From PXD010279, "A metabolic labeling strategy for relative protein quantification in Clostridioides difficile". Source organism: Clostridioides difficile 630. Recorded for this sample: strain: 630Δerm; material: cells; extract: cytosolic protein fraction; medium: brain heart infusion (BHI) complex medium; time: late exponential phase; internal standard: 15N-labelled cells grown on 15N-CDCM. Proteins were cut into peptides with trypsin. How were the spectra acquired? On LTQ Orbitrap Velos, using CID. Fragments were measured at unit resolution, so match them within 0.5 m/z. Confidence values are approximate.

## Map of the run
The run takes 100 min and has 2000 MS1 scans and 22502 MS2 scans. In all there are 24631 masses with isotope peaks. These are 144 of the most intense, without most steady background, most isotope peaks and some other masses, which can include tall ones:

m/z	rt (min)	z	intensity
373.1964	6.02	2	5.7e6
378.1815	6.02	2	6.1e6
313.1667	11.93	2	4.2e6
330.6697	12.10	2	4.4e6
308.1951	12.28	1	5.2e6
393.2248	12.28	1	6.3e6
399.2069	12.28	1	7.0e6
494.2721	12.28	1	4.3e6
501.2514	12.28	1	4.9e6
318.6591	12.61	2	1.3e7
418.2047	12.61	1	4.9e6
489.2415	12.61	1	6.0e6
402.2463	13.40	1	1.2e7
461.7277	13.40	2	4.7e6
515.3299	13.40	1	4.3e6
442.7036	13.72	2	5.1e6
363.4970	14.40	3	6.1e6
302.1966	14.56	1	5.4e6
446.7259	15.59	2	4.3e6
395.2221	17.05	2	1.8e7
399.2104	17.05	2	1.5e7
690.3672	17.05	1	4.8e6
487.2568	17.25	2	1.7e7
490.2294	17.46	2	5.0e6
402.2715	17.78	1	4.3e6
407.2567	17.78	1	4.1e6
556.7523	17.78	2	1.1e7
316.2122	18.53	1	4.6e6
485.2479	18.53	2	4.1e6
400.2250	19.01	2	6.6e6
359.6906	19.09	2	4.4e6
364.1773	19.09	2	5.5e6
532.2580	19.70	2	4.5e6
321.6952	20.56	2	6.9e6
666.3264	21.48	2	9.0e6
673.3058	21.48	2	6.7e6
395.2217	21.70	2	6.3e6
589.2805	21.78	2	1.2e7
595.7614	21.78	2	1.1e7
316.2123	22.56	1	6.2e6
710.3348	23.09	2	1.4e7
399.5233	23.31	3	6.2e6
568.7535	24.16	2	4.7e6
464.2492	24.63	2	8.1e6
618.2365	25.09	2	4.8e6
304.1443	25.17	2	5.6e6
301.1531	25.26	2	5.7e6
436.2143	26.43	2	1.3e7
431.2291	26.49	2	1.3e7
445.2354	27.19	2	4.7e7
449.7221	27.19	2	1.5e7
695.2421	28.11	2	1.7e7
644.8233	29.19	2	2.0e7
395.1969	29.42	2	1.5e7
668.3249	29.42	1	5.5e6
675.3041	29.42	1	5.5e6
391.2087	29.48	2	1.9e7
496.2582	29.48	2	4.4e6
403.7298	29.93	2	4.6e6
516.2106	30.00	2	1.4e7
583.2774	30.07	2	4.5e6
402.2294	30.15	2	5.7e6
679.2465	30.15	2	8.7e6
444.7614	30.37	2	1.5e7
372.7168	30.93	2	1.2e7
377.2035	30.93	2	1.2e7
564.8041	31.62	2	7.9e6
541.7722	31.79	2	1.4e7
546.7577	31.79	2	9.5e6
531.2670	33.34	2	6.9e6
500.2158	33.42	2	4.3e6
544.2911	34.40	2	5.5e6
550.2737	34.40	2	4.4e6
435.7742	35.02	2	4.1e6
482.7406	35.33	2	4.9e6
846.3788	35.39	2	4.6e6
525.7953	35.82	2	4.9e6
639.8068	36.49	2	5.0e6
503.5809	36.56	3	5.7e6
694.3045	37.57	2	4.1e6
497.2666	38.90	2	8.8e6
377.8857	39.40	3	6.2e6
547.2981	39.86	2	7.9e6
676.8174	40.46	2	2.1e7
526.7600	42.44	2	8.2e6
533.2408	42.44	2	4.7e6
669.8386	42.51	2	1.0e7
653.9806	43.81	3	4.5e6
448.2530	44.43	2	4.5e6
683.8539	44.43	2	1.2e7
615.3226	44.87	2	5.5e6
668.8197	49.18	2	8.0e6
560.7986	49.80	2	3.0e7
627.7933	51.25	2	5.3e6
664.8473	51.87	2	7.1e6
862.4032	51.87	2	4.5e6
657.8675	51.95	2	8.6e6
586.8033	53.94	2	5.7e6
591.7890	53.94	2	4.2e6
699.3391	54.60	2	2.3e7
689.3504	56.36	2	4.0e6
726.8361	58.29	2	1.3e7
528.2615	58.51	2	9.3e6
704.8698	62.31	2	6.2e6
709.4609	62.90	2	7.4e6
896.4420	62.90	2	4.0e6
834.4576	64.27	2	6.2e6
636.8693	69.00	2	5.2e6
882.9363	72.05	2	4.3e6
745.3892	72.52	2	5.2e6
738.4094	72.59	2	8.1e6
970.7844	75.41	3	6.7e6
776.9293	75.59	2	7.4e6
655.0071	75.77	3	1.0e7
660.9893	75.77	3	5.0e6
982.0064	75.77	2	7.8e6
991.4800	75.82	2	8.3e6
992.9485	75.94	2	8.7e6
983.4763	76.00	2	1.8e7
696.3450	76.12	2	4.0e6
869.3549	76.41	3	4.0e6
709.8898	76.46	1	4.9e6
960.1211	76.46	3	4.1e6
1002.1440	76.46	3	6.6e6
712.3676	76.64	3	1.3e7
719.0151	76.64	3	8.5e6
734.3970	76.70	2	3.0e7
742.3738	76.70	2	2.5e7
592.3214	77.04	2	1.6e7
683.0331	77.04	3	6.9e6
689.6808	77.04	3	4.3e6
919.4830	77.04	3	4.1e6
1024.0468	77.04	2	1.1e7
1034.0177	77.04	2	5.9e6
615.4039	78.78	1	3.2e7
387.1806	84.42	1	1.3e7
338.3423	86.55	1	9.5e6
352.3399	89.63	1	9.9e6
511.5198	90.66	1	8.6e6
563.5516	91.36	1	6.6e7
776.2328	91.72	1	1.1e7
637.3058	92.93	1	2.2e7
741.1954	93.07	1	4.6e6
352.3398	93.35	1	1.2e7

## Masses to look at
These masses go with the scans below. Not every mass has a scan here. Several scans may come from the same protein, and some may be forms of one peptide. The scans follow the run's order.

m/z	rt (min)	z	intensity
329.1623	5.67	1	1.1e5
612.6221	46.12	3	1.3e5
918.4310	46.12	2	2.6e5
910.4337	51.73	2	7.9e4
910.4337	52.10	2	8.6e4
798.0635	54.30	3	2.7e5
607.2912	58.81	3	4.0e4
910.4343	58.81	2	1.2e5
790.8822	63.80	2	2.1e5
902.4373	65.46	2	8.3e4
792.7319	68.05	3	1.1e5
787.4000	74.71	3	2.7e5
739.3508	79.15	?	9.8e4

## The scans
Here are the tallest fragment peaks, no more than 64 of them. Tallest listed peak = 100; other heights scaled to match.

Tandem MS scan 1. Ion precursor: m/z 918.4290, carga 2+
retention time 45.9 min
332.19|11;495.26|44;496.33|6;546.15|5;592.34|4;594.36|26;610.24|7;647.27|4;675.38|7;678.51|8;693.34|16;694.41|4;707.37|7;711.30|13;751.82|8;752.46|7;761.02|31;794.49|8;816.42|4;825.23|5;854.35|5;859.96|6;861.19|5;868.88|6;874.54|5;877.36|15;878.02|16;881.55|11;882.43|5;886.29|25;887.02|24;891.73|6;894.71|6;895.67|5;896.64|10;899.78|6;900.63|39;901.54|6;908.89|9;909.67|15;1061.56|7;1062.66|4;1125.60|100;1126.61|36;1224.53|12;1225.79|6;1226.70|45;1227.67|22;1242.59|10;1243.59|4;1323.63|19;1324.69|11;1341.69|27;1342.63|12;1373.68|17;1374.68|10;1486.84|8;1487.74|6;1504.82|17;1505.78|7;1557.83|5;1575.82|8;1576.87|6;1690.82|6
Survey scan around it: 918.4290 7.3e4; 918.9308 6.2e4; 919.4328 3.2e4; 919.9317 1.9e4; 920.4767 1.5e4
Suggested sequence: VSEFM(ox)TPM(ox)SSIVYANK (0.99)
From: Inositol-5'-monophosphate dehydrogenase (IMP dehydrogenase) (IMPDH) (IMPD) (guaB, Q185K9)
Fragment ions: 332.19 y3, 495.26 y4, 496.33 y4 13C, 592.34 b5-H2O, 594.36 y5, 610.24 b5, 693.34 b6-H2O, 694.41 b6-H2O 13C, 707.37 y6, 711.30 b6, 761.02 y13++, 794.49 y7, 816.42 y14-H2O++, 859.96 y15-H2O++, 868.88 y15++, 881.55 y8, 882.43 y8 13C, 909.67 precursor-H2O++, 1125.60 y10, 1126.61 y10 13C, 1224.53 b11-H2O, 1226.70 y11, 1227.67 y11 13C, 1242.59 b11, 1243.59 b11 13C, 1323.63 b12-H2O, 1324.69 b12-H2O 13C, 1341.69 b12, 1342.63 b12 13C, 1373.68 y12, 1374.68 y12 13C, 1486.84 b13-H2O, 1487.74 b13-H2O 13C, 1504.82 b13, 1505.78 b13 13C, 1557.83 b14-H2O, 1575.82 b14, 1576.87 b14 13C

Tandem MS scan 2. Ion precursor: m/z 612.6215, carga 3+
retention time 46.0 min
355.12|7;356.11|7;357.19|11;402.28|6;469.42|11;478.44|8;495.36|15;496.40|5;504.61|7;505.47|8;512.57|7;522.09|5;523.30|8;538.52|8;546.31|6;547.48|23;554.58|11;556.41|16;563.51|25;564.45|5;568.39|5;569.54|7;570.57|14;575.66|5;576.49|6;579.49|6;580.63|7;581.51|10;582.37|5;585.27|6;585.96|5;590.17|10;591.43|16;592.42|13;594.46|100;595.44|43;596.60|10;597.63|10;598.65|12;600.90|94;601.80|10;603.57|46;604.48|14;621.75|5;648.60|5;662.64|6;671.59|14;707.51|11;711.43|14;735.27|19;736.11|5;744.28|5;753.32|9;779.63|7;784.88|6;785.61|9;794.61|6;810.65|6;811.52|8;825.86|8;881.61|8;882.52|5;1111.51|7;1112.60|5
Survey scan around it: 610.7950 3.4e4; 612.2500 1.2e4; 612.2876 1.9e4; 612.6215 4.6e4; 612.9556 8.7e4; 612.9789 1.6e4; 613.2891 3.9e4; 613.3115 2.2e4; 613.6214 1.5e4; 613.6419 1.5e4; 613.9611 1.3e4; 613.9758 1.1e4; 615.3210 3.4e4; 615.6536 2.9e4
Same neutral mass as scan 1, in a different charge state and at about the same time. Shared peaks include scan 1's b6, y4, y5, y6, y7 and y8.
Suggested sequence: VSEFM(ox)TPM(ox)SSIVYANK (0.90)
From: Inositol-5'-monophosphate dehydrogenase (IMP dehydrogenase) (IMPDH) (IMPD) (guaB, Q185K9)
Fragment ions: 469.42 b8-H2O++, 478.44 b8++, 495.36 y4, 496.40 y4 13C, 554.58 y10-H2O++, 556.41 b10-H2O++, 563.51 y10++, 576.49 y5-H2O, 594.46 y5, 595.44 y5 13C, 671.59 b12++, 707.51 y6, 711.43 b6, 753.32 b13++, 794.61 y7, 881.61 y8, 882.52 y8 13C, 1111.51 b10-H2O, 1112.60 b10-H2O 13C

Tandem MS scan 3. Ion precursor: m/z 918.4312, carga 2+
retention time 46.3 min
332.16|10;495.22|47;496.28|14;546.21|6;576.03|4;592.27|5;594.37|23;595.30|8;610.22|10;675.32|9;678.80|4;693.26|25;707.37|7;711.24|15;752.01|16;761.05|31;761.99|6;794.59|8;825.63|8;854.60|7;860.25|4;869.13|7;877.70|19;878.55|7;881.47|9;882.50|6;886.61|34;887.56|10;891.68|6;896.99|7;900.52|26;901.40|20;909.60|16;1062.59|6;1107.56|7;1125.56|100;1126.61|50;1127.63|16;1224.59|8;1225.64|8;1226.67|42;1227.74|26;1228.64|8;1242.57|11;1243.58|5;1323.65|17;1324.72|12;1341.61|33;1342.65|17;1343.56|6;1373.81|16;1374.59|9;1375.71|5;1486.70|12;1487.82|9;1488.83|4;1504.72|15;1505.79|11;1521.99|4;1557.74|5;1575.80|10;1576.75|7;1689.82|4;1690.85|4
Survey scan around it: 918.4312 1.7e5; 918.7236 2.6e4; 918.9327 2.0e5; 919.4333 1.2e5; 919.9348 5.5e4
The same precursor as scan 1 and at about the same time. Recurring here: that scan's y6, y7, y8, y10, y11, y12, y13++ and y15++.
Suggested sequence: VSEFM(ox)TPM(ox)SSIVYANK (0.99)
From: Inositol-5'-monophosphate dehydrogenase (IMP dehydrogenase) (IMPDH) (IMPD) (guaB, Q185K9)
Fragment ions: 332.16 y3, 495.22 y4, 496.28 y4 13C, 592.27 b5-H2O, 594.37 y5, 595.30 y5 13C, 610.22 b5, 693.26 b6-H2O, 707.37 y6, 711.24 b6, 752.01 y13-H2O++, 761.05 y13++, 794.59 y7, 825.63 y14++, 869.13 y15++, 881.47 y8, 882.50 y8 13C, 909.60 precursor-H2O++, 1107.56 y10-H2O, 1125.56 y10, 1126.61 y10 13C, 1224.59 b11-H2O, 1225.64 b11-H2O 13C, 1226.67 y11, 1227.74 y11 13C, 1242.57 b11, 1243.58 b11 13C, 1323.65 b12-H2O, 1324.72 b12-H2O 13C, 1341.61 b12, 1342.65 b12 13C, 1373.81 y12, 1486.70 b13-H2O, 1487.82 b13-H2O 13C, 1504.72 b13, 1505.79 b13 13C, 1557.74 b14-H2O, 1575.80 b14, 1576.75 b14 13C, 1689.82 b15, 1690.85 b15 13C

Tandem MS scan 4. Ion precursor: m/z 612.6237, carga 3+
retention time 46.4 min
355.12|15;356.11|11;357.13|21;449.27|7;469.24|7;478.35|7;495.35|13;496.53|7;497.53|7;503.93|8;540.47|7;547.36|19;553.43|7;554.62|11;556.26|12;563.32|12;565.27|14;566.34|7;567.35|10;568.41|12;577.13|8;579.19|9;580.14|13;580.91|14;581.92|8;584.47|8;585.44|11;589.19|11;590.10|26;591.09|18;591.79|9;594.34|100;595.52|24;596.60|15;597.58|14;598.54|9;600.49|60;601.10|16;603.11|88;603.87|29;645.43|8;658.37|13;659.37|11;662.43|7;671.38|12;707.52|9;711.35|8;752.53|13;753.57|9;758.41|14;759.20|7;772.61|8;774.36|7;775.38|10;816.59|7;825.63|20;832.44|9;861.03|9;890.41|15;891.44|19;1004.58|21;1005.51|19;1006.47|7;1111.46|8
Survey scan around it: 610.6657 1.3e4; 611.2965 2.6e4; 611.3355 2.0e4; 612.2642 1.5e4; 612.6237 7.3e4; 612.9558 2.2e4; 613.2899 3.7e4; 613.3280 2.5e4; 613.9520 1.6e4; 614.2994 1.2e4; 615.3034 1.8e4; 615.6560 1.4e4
Same neutral mass as scan 3, at another charge and at about the same time. Recurring here: that scan's b6, y4, y5, y6 and y14++.
Suggested sequence: VSEFM(ox)TPM(ox)SSIVYANK (0.90)
From: Inositol-5'-monophosphate dehydrogenase (IMP dehydrogenase) (IMPDH) (IMPD) (guaB, Q185K9)
Fragment ions: 469.24 b8-H2O++, 495.35 y4, 563.32 y10++, 565.27 b10++, 594.34 y5, 595.52 y5 13C, 662.43 b12-H2O++, 671.38 b12++, 707.52 y6, 711.35 b6, 816.59 y14-H2O++, 825.63 y14++, 1111.46 b10-H2O

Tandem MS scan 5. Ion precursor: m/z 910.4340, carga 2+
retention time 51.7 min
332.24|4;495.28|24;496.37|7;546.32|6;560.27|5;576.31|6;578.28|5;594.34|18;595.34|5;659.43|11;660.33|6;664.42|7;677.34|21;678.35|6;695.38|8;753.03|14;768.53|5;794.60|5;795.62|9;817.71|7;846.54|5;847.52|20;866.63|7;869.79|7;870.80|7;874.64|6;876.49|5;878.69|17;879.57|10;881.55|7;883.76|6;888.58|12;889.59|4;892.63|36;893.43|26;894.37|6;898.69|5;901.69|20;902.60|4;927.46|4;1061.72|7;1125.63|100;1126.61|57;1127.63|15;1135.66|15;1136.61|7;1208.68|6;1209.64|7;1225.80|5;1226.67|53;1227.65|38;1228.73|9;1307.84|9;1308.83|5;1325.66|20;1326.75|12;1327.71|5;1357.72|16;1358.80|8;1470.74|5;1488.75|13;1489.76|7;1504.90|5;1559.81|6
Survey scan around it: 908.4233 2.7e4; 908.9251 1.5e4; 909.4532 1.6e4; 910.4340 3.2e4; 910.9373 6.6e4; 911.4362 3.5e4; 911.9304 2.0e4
Compared with scan 2, the neutral mass is about 15.99 Da lighter. Recurring here: that scan's y4, y7 and y8. Moved by the same mass: that scan's b6 to 695.38.
Suggested sequence: VSEFMTPM(ox)SSIVYANK (0.99)
From: Inositol-5'-monophosphate dehydrogenase (IMP dehydrogenase) (IMPDH) (IMPD) (guaB, Q185K9)
Fragment ions: 332.24 y3, 495.28 y4, 496.37 y4 13C, 576.31 b5-H2O, 594.34 b5 or y5, 677.34 b6-H2O, 695.38 b6, 753.03 y13++, 794.60 y7, 881.55 y8, 901.69 precursor-H2O++, 1125.63 y10, 1126.61 y10 13C, 1209.64 y11-NH3, 1226.67 y11, 1227.65 y11 13C, 1325.66 b12, 1326.75 b12 13C, 1357.72 y12, 1358.80 y12 13C, 1470.74 b13-H2O, 1488.75 b13, 1489.76 b13 13C, 1504.90 y13, 1559.81 b14

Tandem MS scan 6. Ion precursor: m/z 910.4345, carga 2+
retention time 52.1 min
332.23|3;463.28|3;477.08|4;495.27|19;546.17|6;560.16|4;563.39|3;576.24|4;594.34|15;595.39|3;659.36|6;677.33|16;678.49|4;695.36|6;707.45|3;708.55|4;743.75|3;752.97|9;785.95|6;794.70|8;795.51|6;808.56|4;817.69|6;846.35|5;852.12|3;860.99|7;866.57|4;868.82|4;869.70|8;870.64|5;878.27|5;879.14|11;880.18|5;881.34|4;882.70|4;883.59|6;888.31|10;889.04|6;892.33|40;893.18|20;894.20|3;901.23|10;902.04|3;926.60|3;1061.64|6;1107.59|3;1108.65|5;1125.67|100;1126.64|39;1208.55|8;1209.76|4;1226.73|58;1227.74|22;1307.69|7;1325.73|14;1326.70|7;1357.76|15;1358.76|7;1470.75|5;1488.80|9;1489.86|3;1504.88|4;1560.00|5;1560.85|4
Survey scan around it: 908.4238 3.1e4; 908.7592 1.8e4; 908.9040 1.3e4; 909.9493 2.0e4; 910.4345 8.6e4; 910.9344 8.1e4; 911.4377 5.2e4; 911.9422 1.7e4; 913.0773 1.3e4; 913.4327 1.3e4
The same precursor as scan 5 and at about the same time. The peaks in common include scan 5's b13, y3, y4, y10, y11, y12, y13 and y13++.
Suggested sequence: VSEFMTPM(ox)SSIVYANK (0.99)
From: Inositol-5'-monophosphate dehydrogenase (IMP dehydrogenase) (IMPDH) (IMPD) (guaB, Q185K9)
Fragment ions: 332.23 y3, 463.28 b4, 495.27 y4, 563.39 y10++, 594.34 b5 or y5, 677.33 b6-H2O, 678.49 b6-H2O 13C, 695.36 b6, 707.45 y6, 752.97 y13++, 860.99 y15++, 1107.59 y10-H2O, 1108.65 y10-NH3, 1125.67 y10, 1126.64 y10 13C, 1226.73 y11, 1227.74 y11 13C, 1307.69 b12-H2O, 1325.73 b12, 1326.70 b12 13C, 1357.76 y12, 1358.76 y12 13C, 1470.75 b13-H2O, 1488.80 b13, 1489.86 b13 13C, 1504.88 y13

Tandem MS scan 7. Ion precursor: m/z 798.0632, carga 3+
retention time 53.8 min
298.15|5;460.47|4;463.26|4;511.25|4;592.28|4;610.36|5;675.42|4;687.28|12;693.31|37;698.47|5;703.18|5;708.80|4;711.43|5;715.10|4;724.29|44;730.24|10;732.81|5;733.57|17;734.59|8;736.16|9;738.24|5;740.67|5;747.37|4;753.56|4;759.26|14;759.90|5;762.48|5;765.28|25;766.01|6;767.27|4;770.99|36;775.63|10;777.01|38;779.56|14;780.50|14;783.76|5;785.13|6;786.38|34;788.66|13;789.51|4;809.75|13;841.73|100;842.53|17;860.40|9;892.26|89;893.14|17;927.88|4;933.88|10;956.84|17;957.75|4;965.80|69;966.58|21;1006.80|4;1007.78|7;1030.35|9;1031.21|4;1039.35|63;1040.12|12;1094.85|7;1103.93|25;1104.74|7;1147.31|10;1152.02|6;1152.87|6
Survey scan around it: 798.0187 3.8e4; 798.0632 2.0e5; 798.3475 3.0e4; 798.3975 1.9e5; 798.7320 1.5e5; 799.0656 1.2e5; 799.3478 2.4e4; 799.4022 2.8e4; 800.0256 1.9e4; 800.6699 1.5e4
Compared with scan 4, the neutral mass is about 556.32 Da heavier. Shared peaks include that scan's b6. Moved by the same mass, divided by the ion's charge: scan 4's y10++ to 841.73 (y15++ here), y14++ to 1103.93 (y19++ here).
Suggested sequence: VSEFM(ox)TPM(ox)SSIVYANKDVTLK (0.90)
From: Inositol-5'-monophosphate dehydrogenase (IMP dehydrogenase) (IMPDH) (IMPD) (guaB, Q185K9)
Fragment ions: 298.15 b3-H2O, 460.47 y4, 463.26 b4, 592.28 b5-H2O, 610.36 b5, 693.31 y18+++ or b6-H2O, 711.43 b6, 736.16 y19+++, 765.28 y20+++, 779.56 b14-H2O++, 788.66 b14++, 841.73 y15++, 892.26 y16++, 965.80 y17++, 1039.35 y18++, 1103.93 y19++, 1147.31 y20++

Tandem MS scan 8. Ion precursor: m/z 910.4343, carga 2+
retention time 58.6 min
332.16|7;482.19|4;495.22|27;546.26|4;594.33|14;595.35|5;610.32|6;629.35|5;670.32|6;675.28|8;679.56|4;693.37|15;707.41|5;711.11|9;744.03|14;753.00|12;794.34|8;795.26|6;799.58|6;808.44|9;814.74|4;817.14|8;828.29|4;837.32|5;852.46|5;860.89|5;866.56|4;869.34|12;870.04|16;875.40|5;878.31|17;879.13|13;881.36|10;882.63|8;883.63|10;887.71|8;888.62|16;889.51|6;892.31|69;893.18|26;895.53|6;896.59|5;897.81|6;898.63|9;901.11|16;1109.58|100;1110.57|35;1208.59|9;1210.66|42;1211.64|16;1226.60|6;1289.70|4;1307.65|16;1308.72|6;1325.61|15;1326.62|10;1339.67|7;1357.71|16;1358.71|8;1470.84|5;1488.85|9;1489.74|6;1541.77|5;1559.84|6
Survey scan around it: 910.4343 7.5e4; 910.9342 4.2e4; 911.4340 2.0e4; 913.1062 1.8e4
Same precursor as scan 6, but 6 min later. A modification may sit on another residue here, which would move the fragments between the two sites. Recurring here: that scan's b12, y3, y4, y6, y12, y13++ and y15++.
Suggested sequence: VSEFM(ox)TPMSSIVYANK (0.99)
From: Inositol-5'-monophosphate dehydrogenase (IMP dehydrogenase) (IMPDH) (IMPD) (guaB, Q185K9)
Fragment ions: 332.16 y3, 495.22 y4, 546.26 y10-H2O++, 594.33 y5, 595.35 y5 13C, 610.32 b5, 670.32 y12-H2O++, 679.56 y12++, 693.37 b6-H2O, 707.41 y6, 744.03 y13-H2O++, 753.00 y13++, 794.34 y7, 808.44 b7, 860.89 y15++, 881.36 y8, 1109.58 y10, 1110.57 y10 13C, 1208.59 b11-H2O, 1210.66 y11, 1211.64 y11 13C, 1226.60 b11, 1307.65 b12-H2O, 1308.72 b12-H2O 13C, 1325.61 b12, 1326.62 b12 13C, 1339.67 y12-H2O, 1357.71 y12, 1358.71 y12 13C, 1541.77 b14-H2O, 1559.84 b14

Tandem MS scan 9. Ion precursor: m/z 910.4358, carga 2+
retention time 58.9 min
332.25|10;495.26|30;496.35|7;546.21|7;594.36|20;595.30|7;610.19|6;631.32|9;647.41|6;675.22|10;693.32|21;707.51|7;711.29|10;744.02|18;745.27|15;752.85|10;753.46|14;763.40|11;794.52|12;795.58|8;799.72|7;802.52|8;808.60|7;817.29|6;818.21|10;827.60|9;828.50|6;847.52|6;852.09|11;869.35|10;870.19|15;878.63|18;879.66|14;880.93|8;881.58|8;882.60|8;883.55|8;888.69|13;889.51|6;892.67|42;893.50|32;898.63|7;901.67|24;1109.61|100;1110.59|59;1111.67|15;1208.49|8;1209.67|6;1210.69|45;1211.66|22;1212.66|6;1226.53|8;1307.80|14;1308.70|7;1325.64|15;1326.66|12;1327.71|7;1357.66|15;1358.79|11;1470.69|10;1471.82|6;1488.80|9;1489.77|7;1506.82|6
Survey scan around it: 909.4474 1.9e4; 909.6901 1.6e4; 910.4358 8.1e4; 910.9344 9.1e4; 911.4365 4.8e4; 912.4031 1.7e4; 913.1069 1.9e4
Same precursor as scan 6, but 7 min later. A modification may sit on another residue here, which would move the fragments between the two sites. Recurring here: that scan's b12, b13, y3, y4, y6, y12 and y13++.
Suggested sequence: VSEFM(ox)TPMSSIVYANK (0.99)
From: Inositol-5'-monophosphate dehydrogenase (IMP dehydrogenase) (IMPDH) (IMPD) (guaB, Q185K9)
Fragment ions: 332.25 y3, 495.26 y4, 496.35 y4 13C, 594.36 y5, 595.30 y5 13C, 610.19 b5, 693.32 b6-H2O, 707.51 y6, 711.29 b6, 744.02 y13-H2O++, 752.85 y13++, 794.52 y7, 795.58 y7 13C, 852.09 y15-H2O++, 881.58 y8, 901.67 precursor-H2O++, 1109.61 y10, 1110.59 y10 13C, 1208.49 b11-H2O, 1209.67 b11-H2O 13C, 1210.69 y11, 1211.66 y11 13C, 1226.53 b11, 1325.64 b12, 1326.66 b12 13C, 1357.66 y12, 1358.79 y12 13C, 1470.69 b13-H2O, 1471.82 b13-H2O 13C, 1488.80 b13, 1489.77 b13 13C

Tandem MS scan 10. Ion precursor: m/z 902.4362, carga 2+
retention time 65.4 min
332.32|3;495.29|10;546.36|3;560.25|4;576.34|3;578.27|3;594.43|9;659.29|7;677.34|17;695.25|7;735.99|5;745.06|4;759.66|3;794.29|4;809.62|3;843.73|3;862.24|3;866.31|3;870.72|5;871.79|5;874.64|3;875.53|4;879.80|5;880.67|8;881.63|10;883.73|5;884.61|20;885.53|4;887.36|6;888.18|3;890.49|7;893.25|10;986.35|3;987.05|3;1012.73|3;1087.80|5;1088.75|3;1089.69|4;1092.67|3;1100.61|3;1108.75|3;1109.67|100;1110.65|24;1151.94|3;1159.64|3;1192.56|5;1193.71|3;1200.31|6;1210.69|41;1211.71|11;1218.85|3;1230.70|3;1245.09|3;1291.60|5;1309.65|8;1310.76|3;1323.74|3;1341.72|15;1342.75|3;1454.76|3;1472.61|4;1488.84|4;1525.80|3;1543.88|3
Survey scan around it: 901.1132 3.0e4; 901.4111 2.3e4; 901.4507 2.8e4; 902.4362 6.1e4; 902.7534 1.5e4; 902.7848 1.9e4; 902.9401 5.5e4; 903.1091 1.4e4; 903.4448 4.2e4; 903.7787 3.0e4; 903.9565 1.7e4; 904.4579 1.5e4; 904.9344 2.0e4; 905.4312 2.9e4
Against scan 5, this peptide measures about 16.00 Da lighter. Recurring here: that scan's b6, y3, y4 and y8. Shifted by that mass: scan 5's b12 to 1309.65, b13 to 1472.61, b14 to 1543.88, y10 to 1109.67, y11 to 1210.69.
Suggested sequence: VSEFMTPMSSIVYANK (0.99)
From: Inositol-5'-monophosphate dehydrogenase (IMP dehydrogenase) (IMPDH) (IMPD) (guaB, Q185K9)
Fragment ions: 332.32 y3, 495.29 y4, 594.43 y5 or b5, 677.34 b6-H2O, 695.25 b6, 745.06 y13++, 809.62 y14++, 881.63 y8, 893.25 precursor-H2O++, 1012.73 y9, 1092.67 y10-NH3, 1109.67 y10, 1110.65 y10 13C, 1210.69 y11, 1211.71 y11 13C, 1291.60 b12-H2O, 1309.65 b12, 1310.76 b12 13C, 1323.74 y12-H2O, 1341.72 y12, 1342.75 y12 13C, 1454.76 b13-H2O, 1472.61 b13, 1488.84 y13, 1525.80 b14-H2O, 1543.88 b14

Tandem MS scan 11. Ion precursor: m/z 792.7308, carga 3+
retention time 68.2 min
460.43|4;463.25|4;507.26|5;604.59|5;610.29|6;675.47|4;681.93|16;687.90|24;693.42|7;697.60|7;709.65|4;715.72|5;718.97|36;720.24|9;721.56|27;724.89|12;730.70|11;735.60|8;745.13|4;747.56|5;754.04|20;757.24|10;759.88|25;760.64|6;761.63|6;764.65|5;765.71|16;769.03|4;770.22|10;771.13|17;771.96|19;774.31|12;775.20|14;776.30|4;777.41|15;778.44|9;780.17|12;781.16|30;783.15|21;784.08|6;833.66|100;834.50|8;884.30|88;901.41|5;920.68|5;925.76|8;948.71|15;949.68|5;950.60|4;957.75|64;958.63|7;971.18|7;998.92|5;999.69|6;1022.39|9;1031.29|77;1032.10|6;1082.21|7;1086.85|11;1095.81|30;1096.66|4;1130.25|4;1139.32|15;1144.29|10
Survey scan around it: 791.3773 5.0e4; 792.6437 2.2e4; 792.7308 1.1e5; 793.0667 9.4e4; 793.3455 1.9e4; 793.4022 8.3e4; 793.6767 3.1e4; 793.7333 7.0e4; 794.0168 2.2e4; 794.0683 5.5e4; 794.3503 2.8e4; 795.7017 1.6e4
Against scan 7, the neutral mass is about 16.00 Da lighter. Shared peaks include scan 7's b4, b5 and y4. Shifted by that mass, divided by the ion's charge: that scan's y15++ to 833.66, y16++ to 884.30, y17++ to 957.75, y18++ to 1031.29, y19++ to 1095.81.
Suggested sequence: VSEFM(ox)TPMSSIVYANKDVTLK (0.99)
From: Inositol-5'-monophosphate dehydrogenase (IMP dehydrogenase) (IMPDH) (IMPD) (guaB, Q185K9)
Fragment ions: 460.43 y4, 463.25 b4, 610.29 b5, 687.90 y18+++, 718.97 y13++, 759.88 y20+++, 833.66 y15++, 884.30 y16++, 901.41 b16++, 957.75 y17++, 1031.29 y18++, 1095.81 y19++, 1139.32 y20++

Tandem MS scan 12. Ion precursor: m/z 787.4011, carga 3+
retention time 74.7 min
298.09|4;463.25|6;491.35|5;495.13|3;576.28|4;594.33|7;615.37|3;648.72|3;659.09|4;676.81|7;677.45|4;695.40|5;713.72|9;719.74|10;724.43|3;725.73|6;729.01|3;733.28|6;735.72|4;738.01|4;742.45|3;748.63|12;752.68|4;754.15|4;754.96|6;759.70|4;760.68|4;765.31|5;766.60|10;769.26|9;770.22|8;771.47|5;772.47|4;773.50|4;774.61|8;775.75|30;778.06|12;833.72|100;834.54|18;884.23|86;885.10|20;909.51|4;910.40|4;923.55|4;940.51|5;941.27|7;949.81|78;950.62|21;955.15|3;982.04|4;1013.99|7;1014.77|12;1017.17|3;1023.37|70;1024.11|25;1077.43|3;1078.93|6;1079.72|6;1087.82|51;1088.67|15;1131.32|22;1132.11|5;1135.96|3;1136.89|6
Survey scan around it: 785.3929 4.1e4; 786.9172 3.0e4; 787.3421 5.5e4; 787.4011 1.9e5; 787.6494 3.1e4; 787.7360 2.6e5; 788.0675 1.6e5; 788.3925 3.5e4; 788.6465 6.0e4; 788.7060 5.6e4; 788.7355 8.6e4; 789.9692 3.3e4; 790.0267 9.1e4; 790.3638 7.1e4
Compared with scan 11, the neutral mass is about 15.99 Da lighter. Recurring here: scan 11's b4, y15++ and y16++. Shifted by that mass, divided by the ion's charge: that scan's b5 to 594.33, y17++ to 949.81, y18++ to 1023.37, y19++ to 1087.82, y20++ to 1131.32.
Suggested sequence: VSEFMTPMSSIVYANKDVTLK (0.90)
From: Inositol-5'-monophosphate dehydrogenase (IMP dehydrogenase) (IMPDH) (IMPD) (guaB, Q185K9)
Fragment ions: 463.25 b4, 594.33 b5, 695.40 b6, 748.63 y20-H2O+++, 833.72 y15++, 884.23 y16++, 923.55 b8, 949.81 y17++, 1023.37 y18++, 1087.82 y19++, 1131.32 y20++

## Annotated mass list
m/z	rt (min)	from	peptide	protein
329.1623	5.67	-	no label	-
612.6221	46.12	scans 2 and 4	VSEFM(ox)TPM(ox)SSIVYANK	guaB
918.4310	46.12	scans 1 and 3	VSEFM(ox)TPM(ox)SSIVYANK	guaB
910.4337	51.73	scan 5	VSEFMTPM(ox)SSIVYANK	guaB
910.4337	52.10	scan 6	VSEFMTPM(ox)SSIVYANK	guaB
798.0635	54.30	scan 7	VSEFM(ox)TPM(ox)SSIVYANKDVTLK	guaB
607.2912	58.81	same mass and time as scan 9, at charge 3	VSEFM(ox)TPMSSIVYANK	guaB
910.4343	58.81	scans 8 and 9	VSEFM(ox)TPMSSIVYANK	guaB
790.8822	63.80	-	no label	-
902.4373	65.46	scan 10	VSEFMTPMSSIVYANK	guaB
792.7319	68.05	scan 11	VSEFM(ox)TPMSSIVYANKDVTLK	guaB
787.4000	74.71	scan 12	VSEFMTPMSSIVYANKDVTLK	guaB
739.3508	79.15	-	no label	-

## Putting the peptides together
- Scans 1, 2, 3, 4, 5, 6, 7, 8, 9, 10, 11 and 12: 2 peptides of Inositol-5'-monophosphate dehydrogenase (IMP dehydrogenase) (IMPDH) (IMPD) (guaB, Q185K9). These scans cover residues 163-183 of its 499 residues.